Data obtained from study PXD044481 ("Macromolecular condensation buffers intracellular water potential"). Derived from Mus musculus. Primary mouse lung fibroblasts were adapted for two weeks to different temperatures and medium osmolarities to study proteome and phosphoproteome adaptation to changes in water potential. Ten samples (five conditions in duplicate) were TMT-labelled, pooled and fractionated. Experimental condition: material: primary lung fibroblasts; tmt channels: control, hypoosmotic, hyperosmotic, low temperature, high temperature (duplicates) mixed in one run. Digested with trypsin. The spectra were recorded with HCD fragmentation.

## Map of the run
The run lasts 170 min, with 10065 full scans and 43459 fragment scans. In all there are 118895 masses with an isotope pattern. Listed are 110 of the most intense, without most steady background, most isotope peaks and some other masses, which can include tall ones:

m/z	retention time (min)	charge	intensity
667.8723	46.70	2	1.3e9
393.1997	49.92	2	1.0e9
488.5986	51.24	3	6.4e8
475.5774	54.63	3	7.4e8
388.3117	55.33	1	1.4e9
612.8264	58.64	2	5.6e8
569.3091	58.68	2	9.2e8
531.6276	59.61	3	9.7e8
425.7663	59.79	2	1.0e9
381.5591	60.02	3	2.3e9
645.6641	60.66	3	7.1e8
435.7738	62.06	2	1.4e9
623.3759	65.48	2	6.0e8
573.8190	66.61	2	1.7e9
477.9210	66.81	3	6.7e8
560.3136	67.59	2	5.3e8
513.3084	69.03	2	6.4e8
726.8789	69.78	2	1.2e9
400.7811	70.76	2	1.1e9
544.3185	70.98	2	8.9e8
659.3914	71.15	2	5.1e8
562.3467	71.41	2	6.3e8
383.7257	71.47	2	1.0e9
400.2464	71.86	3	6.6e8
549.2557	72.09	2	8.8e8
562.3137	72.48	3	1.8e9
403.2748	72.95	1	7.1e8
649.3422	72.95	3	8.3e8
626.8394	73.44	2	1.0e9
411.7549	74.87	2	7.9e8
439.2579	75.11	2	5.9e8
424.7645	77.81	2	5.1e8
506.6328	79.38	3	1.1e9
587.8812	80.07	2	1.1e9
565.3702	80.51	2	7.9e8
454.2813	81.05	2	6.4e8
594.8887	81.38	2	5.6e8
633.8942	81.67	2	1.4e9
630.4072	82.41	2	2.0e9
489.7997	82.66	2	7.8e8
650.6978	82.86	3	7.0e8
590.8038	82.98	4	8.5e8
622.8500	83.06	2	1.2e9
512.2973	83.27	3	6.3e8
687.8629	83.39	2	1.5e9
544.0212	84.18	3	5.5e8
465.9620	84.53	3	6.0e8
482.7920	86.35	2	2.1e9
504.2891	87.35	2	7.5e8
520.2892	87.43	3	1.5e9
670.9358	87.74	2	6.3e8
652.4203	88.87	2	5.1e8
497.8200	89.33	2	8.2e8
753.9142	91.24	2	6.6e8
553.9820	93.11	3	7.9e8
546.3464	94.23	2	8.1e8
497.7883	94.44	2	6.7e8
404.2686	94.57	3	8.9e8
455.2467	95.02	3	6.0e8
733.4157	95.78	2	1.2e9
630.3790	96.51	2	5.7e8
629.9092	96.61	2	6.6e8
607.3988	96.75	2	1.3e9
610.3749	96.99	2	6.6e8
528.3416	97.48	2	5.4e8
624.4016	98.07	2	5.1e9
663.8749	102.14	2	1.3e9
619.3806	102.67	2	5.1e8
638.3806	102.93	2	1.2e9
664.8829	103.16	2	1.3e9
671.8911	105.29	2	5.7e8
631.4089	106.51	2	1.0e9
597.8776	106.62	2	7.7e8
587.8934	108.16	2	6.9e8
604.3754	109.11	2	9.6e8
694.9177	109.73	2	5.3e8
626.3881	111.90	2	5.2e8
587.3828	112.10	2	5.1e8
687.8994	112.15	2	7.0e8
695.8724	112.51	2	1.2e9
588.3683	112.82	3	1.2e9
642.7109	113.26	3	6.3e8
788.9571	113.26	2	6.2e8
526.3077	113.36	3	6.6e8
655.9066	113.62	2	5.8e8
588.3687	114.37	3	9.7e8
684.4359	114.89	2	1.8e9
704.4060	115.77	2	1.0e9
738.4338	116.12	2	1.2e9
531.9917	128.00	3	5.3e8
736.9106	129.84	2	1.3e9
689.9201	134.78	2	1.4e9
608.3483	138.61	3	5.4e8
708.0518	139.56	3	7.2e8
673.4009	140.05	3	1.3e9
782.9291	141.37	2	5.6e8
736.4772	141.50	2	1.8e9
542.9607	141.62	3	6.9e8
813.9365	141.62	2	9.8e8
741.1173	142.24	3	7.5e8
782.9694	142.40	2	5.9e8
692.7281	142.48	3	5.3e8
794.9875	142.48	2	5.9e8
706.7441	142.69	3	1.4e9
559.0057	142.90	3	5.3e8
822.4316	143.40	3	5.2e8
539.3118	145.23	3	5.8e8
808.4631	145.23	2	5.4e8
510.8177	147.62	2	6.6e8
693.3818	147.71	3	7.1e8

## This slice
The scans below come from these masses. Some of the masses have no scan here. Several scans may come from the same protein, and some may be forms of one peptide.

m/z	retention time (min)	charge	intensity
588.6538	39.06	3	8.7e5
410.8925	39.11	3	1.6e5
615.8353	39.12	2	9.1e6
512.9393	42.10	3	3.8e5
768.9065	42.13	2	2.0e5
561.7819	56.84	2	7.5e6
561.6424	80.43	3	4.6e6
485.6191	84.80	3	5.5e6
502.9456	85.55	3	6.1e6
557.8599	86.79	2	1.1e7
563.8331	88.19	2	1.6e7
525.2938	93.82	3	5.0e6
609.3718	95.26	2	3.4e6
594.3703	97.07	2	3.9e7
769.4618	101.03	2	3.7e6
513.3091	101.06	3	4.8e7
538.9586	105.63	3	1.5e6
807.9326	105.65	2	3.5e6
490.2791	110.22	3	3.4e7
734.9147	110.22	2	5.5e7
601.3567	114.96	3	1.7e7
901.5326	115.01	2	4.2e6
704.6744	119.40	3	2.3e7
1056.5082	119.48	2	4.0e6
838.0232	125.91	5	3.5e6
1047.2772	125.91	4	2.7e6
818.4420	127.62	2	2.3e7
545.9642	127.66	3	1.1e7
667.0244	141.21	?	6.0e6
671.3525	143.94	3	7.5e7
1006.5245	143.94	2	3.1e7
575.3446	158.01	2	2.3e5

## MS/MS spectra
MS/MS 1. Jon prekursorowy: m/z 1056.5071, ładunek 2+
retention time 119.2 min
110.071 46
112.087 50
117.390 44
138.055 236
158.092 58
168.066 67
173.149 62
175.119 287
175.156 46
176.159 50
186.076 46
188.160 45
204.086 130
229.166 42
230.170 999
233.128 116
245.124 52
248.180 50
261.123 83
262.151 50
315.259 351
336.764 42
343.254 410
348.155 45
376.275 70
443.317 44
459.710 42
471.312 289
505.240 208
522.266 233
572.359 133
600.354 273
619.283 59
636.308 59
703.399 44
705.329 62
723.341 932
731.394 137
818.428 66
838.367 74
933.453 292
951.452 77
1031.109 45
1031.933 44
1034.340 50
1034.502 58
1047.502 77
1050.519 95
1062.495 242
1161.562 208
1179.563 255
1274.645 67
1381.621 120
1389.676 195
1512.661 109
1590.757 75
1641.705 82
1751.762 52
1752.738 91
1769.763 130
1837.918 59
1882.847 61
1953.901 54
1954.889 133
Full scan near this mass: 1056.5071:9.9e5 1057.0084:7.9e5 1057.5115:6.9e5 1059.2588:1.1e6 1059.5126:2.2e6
Rank 1: (+229.16)-IQEMSDEVLDSNPYSR
Est. probability: 99%
Source protein: Ubiquitin-like modifier-activating enzyme 5 (Uba5, Q8VE47)
Annotation:
112.087 immonium R-NH3
158.092 y1-NH3
175.119 y1
230.170 intact tag
233.128 PY-CO internal
245.124 y2-NH3
261.123 PY internal
262.151 y2
315.259 a1
343.254 b1
348.155 PYS internal
443.317 a2
471.312 b2
505.240 y4-NH3
522.266 y4
572.359 a3
600.354 b3
619.283 y5-NH3
636.308 y5
703.399 a4
705.329 y6-H2O
723.341 y6
731.394 b4
818.428 b5
838.367 y7
933.453 b6
951.452 y8
1034.502 a7
1047.502 parent-H2O^2
1050.519 y9
1062.495 b7
1161.562 b8
1179.563 y10
1274.645 b9
1381.621 y12
1389.676 b10
1512.661 y13
1590.757 b12
1641.705 y14
1751.762 y15-H2O
1752.738 y15-NH3
1769.763 y15

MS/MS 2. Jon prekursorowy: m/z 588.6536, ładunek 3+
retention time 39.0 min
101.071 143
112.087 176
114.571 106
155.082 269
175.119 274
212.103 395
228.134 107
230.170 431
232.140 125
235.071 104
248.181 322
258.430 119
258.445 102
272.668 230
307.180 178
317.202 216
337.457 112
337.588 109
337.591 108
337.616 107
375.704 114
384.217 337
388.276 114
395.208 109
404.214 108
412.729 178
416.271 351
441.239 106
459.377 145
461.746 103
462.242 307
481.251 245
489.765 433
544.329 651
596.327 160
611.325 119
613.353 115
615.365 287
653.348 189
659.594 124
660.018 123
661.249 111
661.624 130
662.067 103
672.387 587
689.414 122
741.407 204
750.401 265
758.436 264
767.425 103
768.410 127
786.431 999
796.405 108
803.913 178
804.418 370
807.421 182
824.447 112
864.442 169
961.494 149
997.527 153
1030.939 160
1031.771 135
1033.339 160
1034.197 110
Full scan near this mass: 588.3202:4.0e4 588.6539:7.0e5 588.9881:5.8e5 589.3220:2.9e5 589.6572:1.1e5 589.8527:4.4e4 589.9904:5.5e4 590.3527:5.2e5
Rank 1: (+229.16)-SVQAGNPGGPGPGGR(+14.02)GR
Est. probability: 70%
Source protein: Far upstream element-binding protein 1 (Fubp1, Q91WJ8), if the peptide is right
Annotation:
101.071 immonium Q
112.087 immonium R-NH3
155.082 PG internal
175.119 y1
212.103 NP internal
228.134 VQ internal
230.170 intact tag
232.140 y2
307.180 y6^2
317.202 b1
375.704 y8-NH3^2
384.217 y8^2
388.276 a2
404.214 y9-NH3^2
412.729 y9^2
416.271 b2
441.239 y10^2
481.251 y11-NH3^2
489.765 y11^2
544.329 b3
596.327 y6-NH3
613.353 y6
615.365 b4
653.348 y7-NH3
672.387 b5
750.401 y8-NH3
758.436 a6
767.425 y8
786.431 b6
807.421 y9-NH3
824.447 y9
864.442 y10-NH3
961.494 y11-NH3
997.527 b9

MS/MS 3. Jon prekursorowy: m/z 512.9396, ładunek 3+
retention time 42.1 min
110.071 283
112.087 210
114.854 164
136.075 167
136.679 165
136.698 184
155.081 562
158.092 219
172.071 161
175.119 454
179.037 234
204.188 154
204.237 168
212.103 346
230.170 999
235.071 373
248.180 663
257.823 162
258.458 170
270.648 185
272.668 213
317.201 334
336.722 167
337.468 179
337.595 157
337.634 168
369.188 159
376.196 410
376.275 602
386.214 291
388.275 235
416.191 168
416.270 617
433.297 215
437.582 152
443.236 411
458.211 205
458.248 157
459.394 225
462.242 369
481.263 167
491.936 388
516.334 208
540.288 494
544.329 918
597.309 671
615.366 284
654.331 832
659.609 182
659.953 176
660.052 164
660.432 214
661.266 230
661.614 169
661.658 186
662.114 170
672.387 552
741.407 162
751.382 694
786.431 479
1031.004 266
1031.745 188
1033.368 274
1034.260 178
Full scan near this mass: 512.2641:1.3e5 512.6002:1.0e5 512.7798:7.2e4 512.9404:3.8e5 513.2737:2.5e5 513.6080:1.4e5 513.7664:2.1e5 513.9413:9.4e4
Rank 1: (+229.16)-SVQAGNPGGPGPGGR
Est. probability: 99%
Source protein: Far upstream element-binding protein 1 (Fubp1, Q91WJ8)
Annotation:
112.087 immonium R-NH3
155.081 PG internal
158.092 y1-NH3
172.071 GN internal
175.119 y1
212.103 NP internal
230.170 intact tag
270.648 y6^2
317.201 b1
369.188 y4-NH3
376.196 y9^2
386.214 y4
388.275 a2
416.270 b2
443.236 y5
516.334 a3
540.288 y6
544.329 b3
597.309 y7
615.366 b4
654.331 y8
672.387 b5
751.382 y9
786.431 b6

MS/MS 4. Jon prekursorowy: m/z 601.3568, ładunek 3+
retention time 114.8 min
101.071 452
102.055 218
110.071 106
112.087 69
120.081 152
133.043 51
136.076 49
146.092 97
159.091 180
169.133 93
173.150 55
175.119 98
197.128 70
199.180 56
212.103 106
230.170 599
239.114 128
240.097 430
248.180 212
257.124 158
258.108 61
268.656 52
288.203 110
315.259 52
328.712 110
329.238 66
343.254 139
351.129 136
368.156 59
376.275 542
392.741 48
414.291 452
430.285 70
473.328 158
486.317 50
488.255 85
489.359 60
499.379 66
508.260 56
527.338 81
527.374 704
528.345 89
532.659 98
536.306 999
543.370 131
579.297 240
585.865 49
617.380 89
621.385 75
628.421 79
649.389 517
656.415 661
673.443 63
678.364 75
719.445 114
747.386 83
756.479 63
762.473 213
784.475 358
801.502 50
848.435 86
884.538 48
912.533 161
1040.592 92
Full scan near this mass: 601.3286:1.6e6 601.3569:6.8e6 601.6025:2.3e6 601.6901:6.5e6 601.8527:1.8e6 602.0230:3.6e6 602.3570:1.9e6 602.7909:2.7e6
Rank 1: (+229.16)-LALEQQQLIC(+57.02)K(+229.16)
Est. probability: 99%
Source protein: Calcium homeostasis endoplasmic reticulum protein (Cherp, Q8CGZ0)
Annotation:
101.071 immonium Q
102.055 immonium E
133.043 immonium C(cam)
230.170 intact tag
240.097 EQ-H2O internal
257.124 QQ internal
258.108 EQ internal
268.656 y2^2
315.259 a1
343.254 b1
376.275 y1
414.291 b2
499.379 a3
527.374 b3
536.306 y2
628.421 a4
649.389 y3
656.415 b4
756.479 a5
762.473 y4
784.475 b5
884.538 a6
912.533 b6
1040.592 b7

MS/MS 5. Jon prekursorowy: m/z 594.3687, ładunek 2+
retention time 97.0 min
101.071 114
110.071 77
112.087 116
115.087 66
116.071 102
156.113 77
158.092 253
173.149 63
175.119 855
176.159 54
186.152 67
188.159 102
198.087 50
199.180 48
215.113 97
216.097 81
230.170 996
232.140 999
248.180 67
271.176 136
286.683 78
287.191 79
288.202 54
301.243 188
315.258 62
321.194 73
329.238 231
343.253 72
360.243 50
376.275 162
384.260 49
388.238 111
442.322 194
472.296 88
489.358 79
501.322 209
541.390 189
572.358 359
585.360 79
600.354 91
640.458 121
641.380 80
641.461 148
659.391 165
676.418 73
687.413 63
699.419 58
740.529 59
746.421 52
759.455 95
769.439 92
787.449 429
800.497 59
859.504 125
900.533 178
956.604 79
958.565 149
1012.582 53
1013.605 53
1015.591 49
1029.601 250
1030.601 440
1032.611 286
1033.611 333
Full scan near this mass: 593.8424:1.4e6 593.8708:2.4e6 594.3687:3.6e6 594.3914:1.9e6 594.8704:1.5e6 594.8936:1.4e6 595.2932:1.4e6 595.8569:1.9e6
Rank 1: (+229.16)-GTLASQLLR
Est. probability: 99%
Source protein: Family with sequence similarity 98, member C (Fam98c, E9PYD1)
Annotation:
101.071 immonium Q
112.087 immonium R-NH3
158.092 y1-NH3
175.119 y1
230.170 intact tag
271.176 y2-NH3
287.191 b1
288.202 y2
360.243 a2
384.260 y3-NH3
388.238 b2
501.322 b3
572.358 b4
585.360 parent-H2O^2
641.380 b5-H2O
659.391 b5
687.413 y6
759.455 a6
769.439 b6-H2O
787.449 b6
800.497 y7
900.533 b7

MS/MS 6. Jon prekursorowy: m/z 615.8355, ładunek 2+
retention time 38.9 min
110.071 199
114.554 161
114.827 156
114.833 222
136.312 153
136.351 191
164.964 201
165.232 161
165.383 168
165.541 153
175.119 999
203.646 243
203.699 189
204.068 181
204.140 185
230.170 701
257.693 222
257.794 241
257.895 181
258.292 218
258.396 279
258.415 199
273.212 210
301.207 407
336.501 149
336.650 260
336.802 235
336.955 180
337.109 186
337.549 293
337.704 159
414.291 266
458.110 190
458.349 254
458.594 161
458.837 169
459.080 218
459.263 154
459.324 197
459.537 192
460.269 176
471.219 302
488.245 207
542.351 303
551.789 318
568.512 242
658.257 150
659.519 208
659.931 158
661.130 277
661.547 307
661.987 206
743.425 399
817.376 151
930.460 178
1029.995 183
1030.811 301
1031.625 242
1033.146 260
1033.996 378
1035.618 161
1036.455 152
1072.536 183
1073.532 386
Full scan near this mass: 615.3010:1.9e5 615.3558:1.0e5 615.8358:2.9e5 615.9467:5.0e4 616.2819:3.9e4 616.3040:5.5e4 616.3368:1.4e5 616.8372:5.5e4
Rank 1: (+229.16)-ALQSNPSER
Est. probability: 95%
Source protein: Tumor-associated glycoprotein E4 (Pvr, Q60977)
Annotation:
175.119 y1
230.170 intact tag
273.212 a1
301.207 b1
336.650 y6-NH3^2
414.291 b2
471.219 y4-NH3
488.245 y4
542.351 b3
743.425 b5
817.376 y7
930.460 y8

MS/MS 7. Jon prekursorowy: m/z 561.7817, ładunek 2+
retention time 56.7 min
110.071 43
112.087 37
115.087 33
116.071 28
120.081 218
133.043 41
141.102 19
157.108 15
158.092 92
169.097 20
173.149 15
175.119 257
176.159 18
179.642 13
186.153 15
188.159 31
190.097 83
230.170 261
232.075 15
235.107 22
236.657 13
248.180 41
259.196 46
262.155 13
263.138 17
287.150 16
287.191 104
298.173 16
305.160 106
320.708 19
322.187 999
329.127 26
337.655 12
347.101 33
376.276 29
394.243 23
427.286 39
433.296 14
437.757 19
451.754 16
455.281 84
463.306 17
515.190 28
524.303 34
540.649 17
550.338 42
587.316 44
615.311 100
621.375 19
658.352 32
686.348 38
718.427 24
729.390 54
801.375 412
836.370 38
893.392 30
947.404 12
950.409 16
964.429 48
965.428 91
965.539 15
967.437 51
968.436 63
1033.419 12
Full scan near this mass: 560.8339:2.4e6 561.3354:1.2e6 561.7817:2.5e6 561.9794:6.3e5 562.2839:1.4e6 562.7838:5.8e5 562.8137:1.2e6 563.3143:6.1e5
Rank 1: (+229.16)-GPAC(+57.02)ADFR
Est. probability: 99%
Source protein: Family with sequence similarity 98, member C (Fam98c, E9PYD1)
Annotation:
112.087 immonium R-NH3
120.081 immonium F
133.043 immonium C(cam)
141.102 PA-CO internal
157.108 y1-H2O
158.092 y1-NH3
169.097 PA internal
175.119 y1
230.170 intact tag
232.075 AC(+57.02) internal
259.196 a1
287.191 b1
305.160 y2-NH3
322.187 y2
329.127 PAC(+57.02) internal
347.101 C(+57.02)AD internal
427.286 a3
455.281 b3
515.190 PAC(+57.02)AD internal
587.316 a4
615.311 b4
658.352 a5
686.348 b5
801.375 b6
836.370 y7

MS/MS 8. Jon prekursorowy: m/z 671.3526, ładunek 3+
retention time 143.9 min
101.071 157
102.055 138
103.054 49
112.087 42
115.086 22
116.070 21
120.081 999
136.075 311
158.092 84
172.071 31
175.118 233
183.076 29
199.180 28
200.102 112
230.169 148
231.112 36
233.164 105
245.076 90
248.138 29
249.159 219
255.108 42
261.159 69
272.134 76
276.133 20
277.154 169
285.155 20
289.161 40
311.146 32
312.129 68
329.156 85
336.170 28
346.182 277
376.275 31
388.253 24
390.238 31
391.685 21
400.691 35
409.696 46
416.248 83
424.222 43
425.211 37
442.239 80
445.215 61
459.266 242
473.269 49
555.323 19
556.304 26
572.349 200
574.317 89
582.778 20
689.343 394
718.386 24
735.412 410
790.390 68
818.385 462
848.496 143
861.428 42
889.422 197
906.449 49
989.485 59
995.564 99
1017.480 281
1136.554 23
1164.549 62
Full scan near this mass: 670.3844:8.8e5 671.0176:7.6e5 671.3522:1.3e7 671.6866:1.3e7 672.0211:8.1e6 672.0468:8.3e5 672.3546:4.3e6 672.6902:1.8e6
Rank 1: (+229.16)-WGTDEAQFIYILGNR
Est. probability: 99%
Source protein: Annexin A6 (Anxa6, P14824)
Annotation:
101.071 immonium Q
102.055 immonium E
112.087 immonium R-NH3
120.081 immonium F
136.075 immonium Y
158.092 y1-NH3
172.071 GN internal
175.118 y1
200.102 AQ internal
230.169 intact tag
233.164 FI-CO internal
245.076 DE internal
248.138 QF-CO internal
249.159 IY-CO internal
261.159 FI internal
272.134 y2-NH3
276.133 QF internal
277.154 IY internal
285.155 LGN internal
289.161 y2
329.156 y3-NH3
346.182 y3
388.253 a1
390.238 IYI internal
416.248 b1
424.222 FIY internal
442.239 y4-NH3
459.266 y4
473.269 b2
555.323 y5-NH3
556.304 b3-H2O
572.349 y5
574.317 b3
689.343 b4
718.386 y6-NH3
735.412 y6
790.390 y14-NH3^2
818.385 b5
848.496 y7
861.428 a6
889.422 b6
989.485 a7
995.564 y8
1017.480 b7
1136.554 a8
1164.549 b8

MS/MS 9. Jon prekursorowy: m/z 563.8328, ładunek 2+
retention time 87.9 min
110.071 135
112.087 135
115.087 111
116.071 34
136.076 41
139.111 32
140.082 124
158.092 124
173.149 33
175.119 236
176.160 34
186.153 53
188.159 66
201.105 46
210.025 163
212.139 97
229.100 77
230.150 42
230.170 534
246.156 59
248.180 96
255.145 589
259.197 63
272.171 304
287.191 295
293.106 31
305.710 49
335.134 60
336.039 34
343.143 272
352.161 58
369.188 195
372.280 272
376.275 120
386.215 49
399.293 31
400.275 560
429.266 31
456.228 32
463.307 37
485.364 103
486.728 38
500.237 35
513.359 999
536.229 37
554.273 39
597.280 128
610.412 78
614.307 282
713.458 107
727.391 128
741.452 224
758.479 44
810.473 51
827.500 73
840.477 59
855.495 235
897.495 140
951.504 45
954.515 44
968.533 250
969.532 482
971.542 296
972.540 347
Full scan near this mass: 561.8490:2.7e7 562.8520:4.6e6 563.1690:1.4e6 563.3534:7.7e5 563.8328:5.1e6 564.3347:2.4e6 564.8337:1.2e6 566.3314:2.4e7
Rank 1: (+229.16)-GILPMNPR
Est. probability: 99%
Source protein: CCR4-NOT transcription complex subunit 2 (Cnot2, Q8C5L3)
Annotation:
112.087 immonium R-NH3
158.092 y1-NH3
175.119 y1
201.105 PM-CO internal
229.100 PM internal
230.170 intact tag
255.145 y2-NH3
259.197 a1
272.171 y2
287.191 b1
343.143 PMN internal
369.188 y3-NH3
372.280 a2
386.215 y3
400.275 b2
456.228 LPMN internal
485.364 a3
513.359 b3
597.280 y5-NH3
610.412 b4
614.307 y5
713.458 a5
727.391 y6
741.452 b5
827.500 a6
840.477 y7
855.495 b6

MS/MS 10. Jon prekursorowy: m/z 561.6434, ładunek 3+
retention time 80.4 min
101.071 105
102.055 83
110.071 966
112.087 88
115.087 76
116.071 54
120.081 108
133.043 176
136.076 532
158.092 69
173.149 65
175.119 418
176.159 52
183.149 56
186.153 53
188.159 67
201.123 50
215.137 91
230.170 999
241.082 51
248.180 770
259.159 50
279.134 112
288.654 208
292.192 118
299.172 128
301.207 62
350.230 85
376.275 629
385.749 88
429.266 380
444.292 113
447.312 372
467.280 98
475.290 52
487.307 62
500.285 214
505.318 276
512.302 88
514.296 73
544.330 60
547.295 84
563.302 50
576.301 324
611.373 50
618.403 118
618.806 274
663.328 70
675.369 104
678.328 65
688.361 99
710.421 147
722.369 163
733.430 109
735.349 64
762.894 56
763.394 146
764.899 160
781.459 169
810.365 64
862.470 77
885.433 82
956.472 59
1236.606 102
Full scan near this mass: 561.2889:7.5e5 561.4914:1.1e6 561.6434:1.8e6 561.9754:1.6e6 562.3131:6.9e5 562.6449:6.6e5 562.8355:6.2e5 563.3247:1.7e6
Rank 1: (+229.16)-MRPLAYC(+57.02)DAK(+229.16)
Est. probability: 99%
Source protein: Annexin A6 (Anxa6, P14824)
Annotation:
112.087 immonium R-NH3
133.043 immonium C(cam)
136.076 immonium Y
230.170 intact tag
259.159 b2^2
299.172 b3-NH3^2
376.275 y1
447.312 y2
500.285 b2-NH3
544.330 y3-H2O
618.806 b8^2
710.421 b4-NH3
722.369 y4
781.459 b5-NH3
885.433 y5
956.472 y6
1236.606 b8

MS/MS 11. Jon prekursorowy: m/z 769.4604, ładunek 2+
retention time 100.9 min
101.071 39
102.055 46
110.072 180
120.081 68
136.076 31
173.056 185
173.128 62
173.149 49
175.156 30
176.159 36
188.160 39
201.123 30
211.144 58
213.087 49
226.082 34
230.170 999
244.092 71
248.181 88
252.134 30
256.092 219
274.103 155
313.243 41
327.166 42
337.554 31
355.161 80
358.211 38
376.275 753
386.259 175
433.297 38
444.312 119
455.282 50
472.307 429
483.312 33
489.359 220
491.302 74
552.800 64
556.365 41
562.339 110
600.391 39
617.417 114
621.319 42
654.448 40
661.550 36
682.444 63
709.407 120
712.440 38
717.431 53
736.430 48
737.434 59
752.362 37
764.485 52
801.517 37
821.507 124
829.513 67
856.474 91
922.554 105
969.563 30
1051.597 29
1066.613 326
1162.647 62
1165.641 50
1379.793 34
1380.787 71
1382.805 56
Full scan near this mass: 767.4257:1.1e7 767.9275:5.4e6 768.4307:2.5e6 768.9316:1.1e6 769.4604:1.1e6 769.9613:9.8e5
Rank 1: NK(+229.16)PLFFADK(+229.16)
Est. probability: 99%
Source protein: Annexin A6 (Anxa6, P14824)
Annotation:
120.081 immonium F
230.170 intact tag
358.211 PLF internal
376.275 y1
444.312 a2
455.282 b2-NH3
472.307 b2
491.302 y2
562.339 y3
654.448 a4
682.444 b4
709.407 y4
712.440 y8^2
801.517 a5
829.513 b5
856.474 y5
969.563 y6
1066.613 y7
1162.647 b8

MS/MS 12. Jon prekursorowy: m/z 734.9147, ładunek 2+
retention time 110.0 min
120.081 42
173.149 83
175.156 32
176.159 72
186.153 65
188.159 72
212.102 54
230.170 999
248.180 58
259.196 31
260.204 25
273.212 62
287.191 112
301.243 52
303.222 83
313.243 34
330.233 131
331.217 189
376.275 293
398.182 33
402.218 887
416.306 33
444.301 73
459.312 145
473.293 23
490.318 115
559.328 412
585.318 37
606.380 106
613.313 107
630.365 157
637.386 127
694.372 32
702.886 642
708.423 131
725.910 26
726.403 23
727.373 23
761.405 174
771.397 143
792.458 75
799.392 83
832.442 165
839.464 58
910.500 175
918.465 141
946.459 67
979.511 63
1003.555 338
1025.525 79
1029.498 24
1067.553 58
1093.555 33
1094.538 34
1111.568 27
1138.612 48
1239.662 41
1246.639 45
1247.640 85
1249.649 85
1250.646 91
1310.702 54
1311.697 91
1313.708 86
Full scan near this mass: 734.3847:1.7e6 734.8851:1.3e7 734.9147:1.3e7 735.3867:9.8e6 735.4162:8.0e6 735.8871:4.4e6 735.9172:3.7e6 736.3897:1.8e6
Rank 1: (+229.16)-TLDAMAFNK(+229.16)
Est. probability: 99%
Source protein: Beta-hexosaminidase subunit beta (Hexb, P20060)
Annotation:
120.081 immonium F
230.170 intact tag
303.222 a1
331.217 b1
376.275 y1
416.306 a2
444.301 b2
473.293 y2-NH3
490.318 y2
559.328 b3
630.365 b4
637.386 y3
708.423 y4
725.910 parent-H2O^2
726.403 parent-NH3^2
761.405 b5
832.442 b6
839.464 y5
910.500 y6
979.511 b7
1025.525 y7
1093.555 b8
1138.612 y8
Probably mixed in: (+229.16)-GDPNWFM(+15.99)K(+229.16) [z=2] - b2 402.218, b4 613.313, b5 799.392, b6 946.459, y6 1067.553

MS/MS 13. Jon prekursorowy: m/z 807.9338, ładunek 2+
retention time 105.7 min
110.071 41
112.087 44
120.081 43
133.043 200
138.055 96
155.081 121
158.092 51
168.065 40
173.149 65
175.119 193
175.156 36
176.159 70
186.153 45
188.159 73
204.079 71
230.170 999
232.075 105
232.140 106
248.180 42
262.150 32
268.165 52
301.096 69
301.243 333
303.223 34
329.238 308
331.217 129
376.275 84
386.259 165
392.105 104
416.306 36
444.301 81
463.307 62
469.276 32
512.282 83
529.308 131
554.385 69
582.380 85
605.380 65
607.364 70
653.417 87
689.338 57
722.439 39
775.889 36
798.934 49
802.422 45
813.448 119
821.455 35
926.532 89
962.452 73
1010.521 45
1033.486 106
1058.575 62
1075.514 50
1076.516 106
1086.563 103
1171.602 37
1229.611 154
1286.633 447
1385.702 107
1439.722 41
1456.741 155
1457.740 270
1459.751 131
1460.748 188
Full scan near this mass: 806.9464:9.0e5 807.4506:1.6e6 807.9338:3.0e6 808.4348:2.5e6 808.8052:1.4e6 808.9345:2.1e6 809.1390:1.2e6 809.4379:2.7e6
Rank 1: (+229.16)-VGPVAC(+57.02)LC(+57.02)PGLSR
Est. probability: 99%
Source protein: LRRN4 C-terminal-like protein (Lrrn4cl, Q3TYX2)
Annotation:
112.087 immonium R-NH3
133.043 immonium C(cam)
158.092 y1-NH3
175.119 y1
230.170 intact tag
262.150 y2
268.165 PVA internal
301.243 a1
329.238 b1
386.259 b2
512.282 y5-NH3
529.308 y5
554.385 a4
582.380 b4
653.417 b5
689.338 y6
798.934 parent-H2O^2
802.422 y7
813.448 b6
926.532 b7
962.452 y8
1033.486 y9
1086.563 b8
1229.611 y11
1286.633 y12

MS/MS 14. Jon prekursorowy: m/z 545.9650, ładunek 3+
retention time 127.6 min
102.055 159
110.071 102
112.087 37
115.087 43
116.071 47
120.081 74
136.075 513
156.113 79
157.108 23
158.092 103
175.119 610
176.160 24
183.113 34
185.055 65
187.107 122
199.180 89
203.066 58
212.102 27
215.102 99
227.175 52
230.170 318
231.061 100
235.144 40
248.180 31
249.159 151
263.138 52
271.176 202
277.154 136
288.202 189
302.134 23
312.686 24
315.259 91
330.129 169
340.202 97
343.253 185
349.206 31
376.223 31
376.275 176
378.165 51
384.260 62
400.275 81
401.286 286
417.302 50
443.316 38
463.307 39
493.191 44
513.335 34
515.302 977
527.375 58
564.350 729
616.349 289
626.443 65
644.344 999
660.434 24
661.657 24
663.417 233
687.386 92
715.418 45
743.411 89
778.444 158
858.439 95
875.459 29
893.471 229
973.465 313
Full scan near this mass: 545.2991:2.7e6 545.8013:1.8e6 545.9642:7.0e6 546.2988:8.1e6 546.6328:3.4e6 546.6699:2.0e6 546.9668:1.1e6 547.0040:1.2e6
Rank 1: (+229.16)-LGDEVDDVYLIR
Est. probability: 99%
Source protein: G-rich sequence factor 1 (Grsf1, Q8C5Q4)
Annotation:
102.055 immonium E
112.087 immonium R-NH3
136.075 immonium Y
157.108 y1-H2O
158.092 y1-NH3
175.119 y1
187.107 VD-CO internal
199.180 LI-CO internal
203.066 DD-CO internal
215.102 VD internal
227.175 LI internal
230.170 intact tag
231.061 DD internal
235.144 VY-CO internal
249.159 YL-CO internal
263.138 VY internal
271.176 y2-NH3
277.154 YL internal
288.202 y2
315.259 a1
330.129 VDD internal
343.253 b1
376.223 VYL internal
378.165 DVY internal
384.260 y3-NH3
400.275 b2
401.286 y3
493.191 DDVY internal
515.302 b3
564.350 y4
616.349 a4
644.344 b4
663.417 y5
715.418 a5
743.411 b5
778.444 y6
858.439 b6
875.459 y7-H2O
893.471 y7
973.465 b7

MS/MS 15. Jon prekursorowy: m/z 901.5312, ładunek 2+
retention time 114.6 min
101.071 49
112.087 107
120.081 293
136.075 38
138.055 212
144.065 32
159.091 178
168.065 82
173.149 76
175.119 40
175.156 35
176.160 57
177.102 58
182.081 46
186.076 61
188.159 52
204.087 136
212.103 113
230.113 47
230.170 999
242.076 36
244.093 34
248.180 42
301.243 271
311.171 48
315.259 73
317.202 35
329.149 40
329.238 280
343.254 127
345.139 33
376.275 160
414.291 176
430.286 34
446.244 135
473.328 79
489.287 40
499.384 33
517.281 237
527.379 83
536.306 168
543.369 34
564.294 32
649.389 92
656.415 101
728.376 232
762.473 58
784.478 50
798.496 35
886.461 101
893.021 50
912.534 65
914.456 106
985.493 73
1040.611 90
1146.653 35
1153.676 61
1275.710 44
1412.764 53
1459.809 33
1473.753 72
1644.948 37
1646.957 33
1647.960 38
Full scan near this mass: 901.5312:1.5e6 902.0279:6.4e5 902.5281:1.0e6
The same neutral mass as scan 4, in a different charge state and at about the same time. Recurring here: scan 4's b3, b4, b5, b6, y1, y2, y3 and y4.
Rank 1: (+229.16)-LALEQQQLIC(+57.02)K(+229.16)
Est. probability: 99%
Source protein: Calcium homeostasis endoplasmic reticulum protein (Cherp, Q8CGZ0)
Annotation:
101.071 immonium Q
230.170 intact tag
315.259 a1
343.254 b1
376.275 y1
414.291 b2
499.384 a3
527.379 b3
536.306 y2
649.389 y3
656.415 b4
762.473 y4
784.478 b5
893.021 parent-NH3^2
912.534 b6
1146.653 y7
1153.676 b8
1459.809 y10

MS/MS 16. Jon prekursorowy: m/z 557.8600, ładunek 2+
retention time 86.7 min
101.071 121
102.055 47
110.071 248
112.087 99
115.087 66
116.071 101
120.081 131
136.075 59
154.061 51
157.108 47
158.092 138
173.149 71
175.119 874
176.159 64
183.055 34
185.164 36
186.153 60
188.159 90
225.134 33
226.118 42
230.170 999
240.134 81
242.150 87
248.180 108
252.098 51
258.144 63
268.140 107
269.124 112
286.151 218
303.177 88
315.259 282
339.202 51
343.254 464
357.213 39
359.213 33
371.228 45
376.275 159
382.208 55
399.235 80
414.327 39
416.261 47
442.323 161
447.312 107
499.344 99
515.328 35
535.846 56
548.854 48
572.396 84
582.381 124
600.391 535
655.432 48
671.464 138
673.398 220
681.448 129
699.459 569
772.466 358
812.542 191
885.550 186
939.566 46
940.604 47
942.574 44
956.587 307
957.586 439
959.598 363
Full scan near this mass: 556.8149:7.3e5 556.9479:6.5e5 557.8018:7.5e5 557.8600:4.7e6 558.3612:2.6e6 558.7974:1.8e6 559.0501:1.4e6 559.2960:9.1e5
Rank 1: (+229.16)-LVGTVIQR
Est. probability: 99%
Source protein: Nucleoside diphosphate kinase, mitochondrial (Nme4, Q9WV84)
Annotation:
101.071 immonium Q
112.087 immonium R-NH3
157.108 y1-H2O
158.092 y1-NH3
175.119 y1
230.170 intact tag
240.134 VGT-H2O internal
242.150 IQ internal
258.144 VGT internal
286.151 y2-NH3
303.177 y2
315.259 a1
343.254 b1
357.213 VGTV internal
371.228 GTVI internal
399.235 y3-NH3
414.327 a2
416.261 y3
442.323 b2
499.344 b3
515.328 y4
548.854 parent-H2O^2
572.396 a4
582.381 b4-H2O
600.391 b4
671.464 a5
673.398 y6
681.448 b5-H2O
699.459 b5
772.466 y7
812.542 b6
940.604 b7

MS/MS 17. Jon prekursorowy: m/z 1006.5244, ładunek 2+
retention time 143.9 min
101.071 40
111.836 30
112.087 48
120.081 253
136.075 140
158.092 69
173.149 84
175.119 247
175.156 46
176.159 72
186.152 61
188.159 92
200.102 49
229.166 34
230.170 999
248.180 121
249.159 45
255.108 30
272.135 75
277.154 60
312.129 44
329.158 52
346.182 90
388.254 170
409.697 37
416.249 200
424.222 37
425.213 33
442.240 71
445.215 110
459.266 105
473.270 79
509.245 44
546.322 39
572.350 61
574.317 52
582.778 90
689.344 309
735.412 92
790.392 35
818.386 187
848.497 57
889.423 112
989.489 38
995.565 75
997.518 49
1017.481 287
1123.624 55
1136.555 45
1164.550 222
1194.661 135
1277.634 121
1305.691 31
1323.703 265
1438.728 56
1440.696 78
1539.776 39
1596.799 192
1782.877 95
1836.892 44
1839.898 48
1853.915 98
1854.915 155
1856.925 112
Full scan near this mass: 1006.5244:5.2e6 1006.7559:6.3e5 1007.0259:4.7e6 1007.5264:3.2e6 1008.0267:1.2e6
Same neutral mass as scan 8, in a different charge state and at about the same time. Shared peaks include scan 8's b8, y1, y3, y4, y5, y6, y7 and y8.
Rank 1: (+229.16)-WGTDEAQFIYILGNR
Est. probability: 99%
Source protein: Annexin A6 (Anxa6, P14824)
Annotation:
101.071 immonium Q
112.087 immonium R-NH3
120.081 immonium F
136.075 immonium Y
158.092 y1-NH3
175.119 y1
200.102 AQ internal
230.170 intact tag
249.159 IY-CO internal
272.135 y2-NH3
277.154 IY internal
329.158 y3-NH3
346.182 y3
388.254 a1
416.249 b1
424.222 FIY internal
442.240 y4-NH3
459.266 y4
473.270 b2
546.322 a3
572.350 y5
574.317 b3
689.344 b4
735.412 y6
790.392 y14-NH3^2
818.386 b5
848.497 y7
889.423 b6
989.489 a7
995.565 y8
997.518 parent-H2O^2
1017.481 b7
1123.624 y9
1136.555 a8
1164.550 b8
1194.661 y10
1277.634 b9
1305.691 y11-H2O
1323.703 y11
1438.728 y12
1440.696 b10
1539.776 y13
1596.799 y14

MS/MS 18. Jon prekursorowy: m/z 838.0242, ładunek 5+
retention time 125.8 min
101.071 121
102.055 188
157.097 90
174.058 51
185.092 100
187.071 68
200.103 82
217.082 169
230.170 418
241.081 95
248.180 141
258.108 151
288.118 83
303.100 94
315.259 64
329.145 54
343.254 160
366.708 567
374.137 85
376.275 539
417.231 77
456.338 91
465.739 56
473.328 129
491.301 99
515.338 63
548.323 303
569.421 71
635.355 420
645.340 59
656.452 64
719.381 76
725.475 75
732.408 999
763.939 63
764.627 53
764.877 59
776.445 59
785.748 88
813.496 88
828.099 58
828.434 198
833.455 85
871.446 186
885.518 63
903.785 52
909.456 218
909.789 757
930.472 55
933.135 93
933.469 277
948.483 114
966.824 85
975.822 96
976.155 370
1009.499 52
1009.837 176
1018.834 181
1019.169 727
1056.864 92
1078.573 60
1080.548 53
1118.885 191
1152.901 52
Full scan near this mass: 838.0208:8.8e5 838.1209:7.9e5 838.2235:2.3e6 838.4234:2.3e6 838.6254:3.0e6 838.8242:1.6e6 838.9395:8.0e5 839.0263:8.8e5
Rank 1: (+229.16)-ILISLATGNREEGGENRDQAQEDAQEIADTPSGDK(+229.16)
Est. probability: 99%
Source protein: a variant or close relative of Annexin A6 (Anxa6, P14824)
Annotation:
101.071 immonium Q
102.055 immonium E
157.097 PS-CO internal
185.092 PS internal
187.071 EG internal
200.103 QA internal
217.082 DT internal
230.170 intact tag
258.108 QE internal
288.118 ADT internal
315.259 a1
329.145 AQE internal
343.254 b1
366.708 y5^2
376.275 y1
417.231 y6^2
456.338 b2
465.739 y7-H2O^2
491.301 y2
548.323 y3
569.421 b3
635.355 y4
656.452 b4
732.408 y5
763.939 b12^2
828.099 b21^3
833.455 y6
909.456 b23^3
930.472 y7-H2O
933.135 b24^3
933.469 b24^3 M+1
948.483 y7
975.822 b25^3
1018.834 b26^3

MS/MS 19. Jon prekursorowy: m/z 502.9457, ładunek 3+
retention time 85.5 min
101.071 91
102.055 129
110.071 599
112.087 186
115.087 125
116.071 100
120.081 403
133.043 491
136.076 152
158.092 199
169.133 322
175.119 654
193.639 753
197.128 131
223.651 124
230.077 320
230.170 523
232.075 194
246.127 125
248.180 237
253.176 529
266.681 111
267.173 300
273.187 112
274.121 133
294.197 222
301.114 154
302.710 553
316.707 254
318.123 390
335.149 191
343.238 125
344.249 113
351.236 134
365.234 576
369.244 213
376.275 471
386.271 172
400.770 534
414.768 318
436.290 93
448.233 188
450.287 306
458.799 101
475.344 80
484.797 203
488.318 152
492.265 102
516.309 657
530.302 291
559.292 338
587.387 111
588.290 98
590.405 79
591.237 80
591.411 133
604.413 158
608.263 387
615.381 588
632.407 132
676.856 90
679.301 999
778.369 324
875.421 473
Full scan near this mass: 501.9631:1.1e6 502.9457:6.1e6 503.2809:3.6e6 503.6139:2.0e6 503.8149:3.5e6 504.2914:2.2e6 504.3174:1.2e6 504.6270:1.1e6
Rank 1: (+229.16)-RFVPVAC(+57.02)IC(+57.02)R
Est. probability: 99%
Source protein: Arf-GAP with Rho-GAP domain, ANK repeat and PH domain-containing protein 1 (Arap1, Q4LDD4)
Annotation:
112.087 immonium R-NH3
120.081 immonium F
133.043 immonium C(cam)
158.092 y1-NH3
169.133 VP-CO internal
175.119 y1
193.639 b1^2
197.128 VP internal
230.170 intact tag
232.075 AC(+57.02) internal
246.127 C(+57.02)I-CO internal
267.173 b2^2
274.121 C(+57.02)I internal
316.707 b3^2
318.123 y2-NH3
335.149 y2
365.234 b4^2
386.271 b1
414.768 b5^2
448.233 y3
450.287 b6^2
516.309 b2-NH3
530.302 b7^2
591.237 y4-NH3
604.413 a3
608.263 y4
615.381 b3-NH3
632.407 b3
679.301 y5
778.369 y6
875.421 y7

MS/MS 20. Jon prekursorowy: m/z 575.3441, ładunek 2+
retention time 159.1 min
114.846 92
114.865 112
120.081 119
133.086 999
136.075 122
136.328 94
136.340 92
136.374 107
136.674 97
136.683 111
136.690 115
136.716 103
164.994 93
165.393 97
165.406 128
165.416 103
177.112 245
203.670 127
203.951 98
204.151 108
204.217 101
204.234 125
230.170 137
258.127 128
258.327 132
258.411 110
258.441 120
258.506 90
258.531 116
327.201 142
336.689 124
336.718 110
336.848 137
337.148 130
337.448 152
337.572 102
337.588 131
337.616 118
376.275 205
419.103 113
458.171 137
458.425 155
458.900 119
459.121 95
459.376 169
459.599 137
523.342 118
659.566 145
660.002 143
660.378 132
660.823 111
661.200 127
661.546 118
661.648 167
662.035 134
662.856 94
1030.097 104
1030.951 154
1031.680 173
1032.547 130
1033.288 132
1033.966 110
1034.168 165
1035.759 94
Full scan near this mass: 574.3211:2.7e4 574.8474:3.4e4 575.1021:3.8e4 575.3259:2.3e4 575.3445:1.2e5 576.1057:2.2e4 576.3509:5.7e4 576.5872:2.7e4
Rank 1: not identified

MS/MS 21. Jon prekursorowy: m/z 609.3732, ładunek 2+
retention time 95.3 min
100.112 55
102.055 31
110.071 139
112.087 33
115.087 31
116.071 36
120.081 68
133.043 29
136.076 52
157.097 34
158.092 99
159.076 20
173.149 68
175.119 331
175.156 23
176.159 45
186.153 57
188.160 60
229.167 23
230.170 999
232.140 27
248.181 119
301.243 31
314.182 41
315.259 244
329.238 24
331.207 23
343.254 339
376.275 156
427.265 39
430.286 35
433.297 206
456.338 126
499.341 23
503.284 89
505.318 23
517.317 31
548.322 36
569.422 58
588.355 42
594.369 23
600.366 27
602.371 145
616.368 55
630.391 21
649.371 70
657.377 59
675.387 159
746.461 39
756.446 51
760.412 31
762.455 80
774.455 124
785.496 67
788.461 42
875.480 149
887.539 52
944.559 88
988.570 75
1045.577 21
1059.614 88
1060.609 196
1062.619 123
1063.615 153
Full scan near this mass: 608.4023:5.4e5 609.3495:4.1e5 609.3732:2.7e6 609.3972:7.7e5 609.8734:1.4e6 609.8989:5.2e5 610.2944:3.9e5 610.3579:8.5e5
Rank 1: (+229.16)-LSSASVLGVR
Est. probability: 99%
Source protein: Arf-GAP with Rho-GAP domain, ANK repeat and PH domain-containing protein 1 (Arap1, Q4LDD4)
Annotation:
112.087 immonium R-NH3
158.092 y1-NH3
175.119 y1
230.170 intact tag
314.182 y3-NH3
315.259 a1
331.207 y3
343.254 b1
427.265 y4-NH3
430.286 b2
517.317 b3
588.355 b4
600.366 parent-H2O^2
630.391 y6
657.377 b5-H2O
675.387 b5
746.461 a6
756.446 b6-H2O
774.455 b6
788.461 y8
887.539 b7
944.559 b8

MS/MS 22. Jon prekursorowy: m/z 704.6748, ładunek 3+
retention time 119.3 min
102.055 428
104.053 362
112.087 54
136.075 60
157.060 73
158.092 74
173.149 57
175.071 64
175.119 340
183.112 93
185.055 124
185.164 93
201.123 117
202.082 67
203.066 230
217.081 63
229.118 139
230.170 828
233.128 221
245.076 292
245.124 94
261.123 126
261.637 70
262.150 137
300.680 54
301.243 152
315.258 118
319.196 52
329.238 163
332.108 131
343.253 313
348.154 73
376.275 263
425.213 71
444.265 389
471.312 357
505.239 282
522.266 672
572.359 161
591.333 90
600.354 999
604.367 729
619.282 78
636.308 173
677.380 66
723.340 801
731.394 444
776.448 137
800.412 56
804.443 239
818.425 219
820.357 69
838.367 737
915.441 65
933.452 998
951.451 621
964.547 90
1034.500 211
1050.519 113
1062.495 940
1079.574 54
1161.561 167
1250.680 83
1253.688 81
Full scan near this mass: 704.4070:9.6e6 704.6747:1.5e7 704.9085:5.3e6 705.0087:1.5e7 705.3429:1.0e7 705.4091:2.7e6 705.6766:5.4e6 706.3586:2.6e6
The same neutral mass as scan 1, in a different charge state and at about the same time. Shared peaks include scan 1's y1, y2, y4, y5, y6, y7, y8 and y9.
Rank 1: (+229.16)-IQEMSDEVLDSNPYSR
Est. probability: 99%
Source protein: Ubiquitin-like modifier-activating enzyme 5 (Uba5, Q8VE47)
Annotation:
102.055 immonium E
104.053 immonium M
112.087 immonium R-NH3
136.075 immonium Y
158.092 y1-NH3
175.071 SD-CO internal
175.119 y1
185.055 SD-H2O internal
201.123 EV-CO internal
202.082 SN internal
203.066 SD internal
217.081 DE-CO internal
229.118 EV internal
230.170 intact tag
233.128 PY-CO internal
245.076 DE internal
245.124 y2-NH3
261.123 PY internal
261.637 y4^2
262.150 y2
315.258 a1
332.108 SDE internal
343.253 b1
348.154 PYS internal
425.213 y3
471.312 b2
505.239 y4-NH3
522.266 y4
572.359 a3
600.354 b3
619.282 y5-NH3
636.308 y5
723.340 y6
731.394 b4
800.412 b5-H2O
818.425 b5
820.357 y7-H2O
838.367 y7
915.441 b6-H2O
933.452 b6
951.451 y8
1034.500 a7
1050.519 y9
1062.495 b7
1161.561 b8
Probably mixed in: (+229.16)-VDFNVPMK(+229.16) [z=2] - y1 376.275, b2 444.265, b3 591.333, y3 604.367, b5 804.443, y6 964.547, y7 1079.574

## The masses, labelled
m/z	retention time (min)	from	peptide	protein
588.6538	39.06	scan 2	(+229.16)-SVQAGNPGGPGPGGR(+14.02)GR (uncertain)	Fubp1, if the peptide is right
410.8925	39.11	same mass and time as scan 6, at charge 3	(+229.16)-ALQSNPSER	Pvr
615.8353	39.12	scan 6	(+229.16)-ALQSNPSER	Pvr
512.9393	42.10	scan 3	(+229.16)-SVQAGNPGGPGPGGR	Fubp1
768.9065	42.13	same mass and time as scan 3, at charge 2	(+229.16)-SVQAGNPGGPGPGGR	Fubp1
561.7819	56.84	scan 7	(+229.16)-GPAC(+57.02)ADFR	Fam98c
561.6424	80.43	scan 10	(+229.16)-MRPLAYC(+57.02)DAK(+229.16)	Anxa6
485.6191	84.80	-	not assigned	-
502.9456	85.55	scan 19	(+229.16)-RFVPVAC(+57.02)IC(+57.02)R	Arap1
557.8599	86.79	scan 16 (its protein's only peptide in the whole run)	(+229.16)-LVGTVIQR	Nme4 (rests on one peptide)
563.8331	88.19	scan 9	(+229.16)-GILPMNPR	Cnot2
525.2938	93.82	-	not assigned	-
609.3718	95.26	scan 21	(+229.16)-LSSASVLGVR	Arap1
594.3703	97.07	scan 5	(+229.16)-GTLASQLLR	Fam98c
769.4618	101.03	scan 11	NK(+229.16)PLFFADK(+229.16)	Anxa6
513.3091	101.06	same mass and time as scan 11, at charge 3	NK(+229.16)PLFFADK(+229.16)	Anxa6
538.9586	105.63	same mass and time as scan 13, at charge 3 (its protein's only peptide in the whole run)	(+229.16)-VGPVAC(+57.02)LC(+57.02)PGLSR	Lrrn4cl (rests on one peptide)
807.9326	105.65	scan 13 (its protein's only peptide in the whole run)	(+229.16)-VGPVAC(+57.02)LC(+57.02)PGLSR	Lrrn4cl (rests on one peptide)
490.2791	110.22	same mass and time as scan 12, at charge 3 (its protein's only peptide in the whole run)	(+229.16)-TLDAMAFNK(+229.16)	Hexb (rests on one peptide)
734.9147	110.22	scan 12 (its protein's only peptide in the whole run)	(+229.16)-TLDAMAFNK(+229.16)	Hexb (rests on one peptide)
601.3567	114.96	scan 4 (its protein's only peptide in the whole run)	(+229.16)-LALEQQQLIC(+57.02)K(+229.16)	Cherp (rests on one peptide)
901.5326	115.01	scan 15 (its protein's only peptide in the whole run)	(+229.16)-LALEQQQLIC(+57.02)K(+229.16)	Cherp (rests on one peptide)
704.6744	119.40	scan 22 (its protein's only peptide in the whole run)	(+229.16)-IQEMSDEVLDSNPYSR	Uba5 (rests on one peptide)
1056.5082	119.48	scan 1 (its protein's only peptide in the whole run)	(+229.16)-IQEMSDEVLDSNPYSR	Uba5 (rests on one peptide)
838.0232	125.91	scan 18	(+229.16)-ILISLATGNREEGGENRDQAQEDAQEIADTPSGDK(+229.16)	a variant or close relative of Anxa6
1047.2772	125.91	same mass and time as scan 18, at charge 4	(+229.16)-ILISLATGNREEGGENRDQAQEDAQEIADTPSGDK(+229.16)	a variant or close relative of Anxa6
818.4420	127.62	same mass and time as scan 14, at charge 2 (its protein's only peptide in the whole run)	(+229.16)-LGDEVDDVYLIR	Grsf1 (rests on one peptide)
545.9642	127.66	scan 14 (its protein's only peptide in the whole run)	(+229.16)-LGDEVDDVYLIR	Grsf1 (rests on one peptide)
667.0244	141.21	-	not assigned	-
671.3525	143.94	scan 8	(+229.16)-WGTDEAQFIYILGNR	Anxa6
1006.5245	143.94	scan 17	(+229.16)-WGTDEAQFIYILGNR	Anxa6
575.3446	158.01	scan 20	not assigned	-

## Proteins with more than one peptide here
- Scans 5 and 7: 2 peptides of Family with sequence similarity 98, member C (Fam98c, E9PYD1). These scans cover residues 25-32 and 163-171 of its 344 residues.
- Scans 8, 10, 11, 17 and 18: 4 peptides of Annexin A6 (Anxa6, P14824) or of its close relatives.
- Scans 19 and 21: 2 peptides of Arf-GAP with Rho-GAP domain, ANK repeat and PH domain-containing protein 1 (Arap1, Q4LDD4). These scans cover residues 372-381 and 429-438 of its 1452 residues.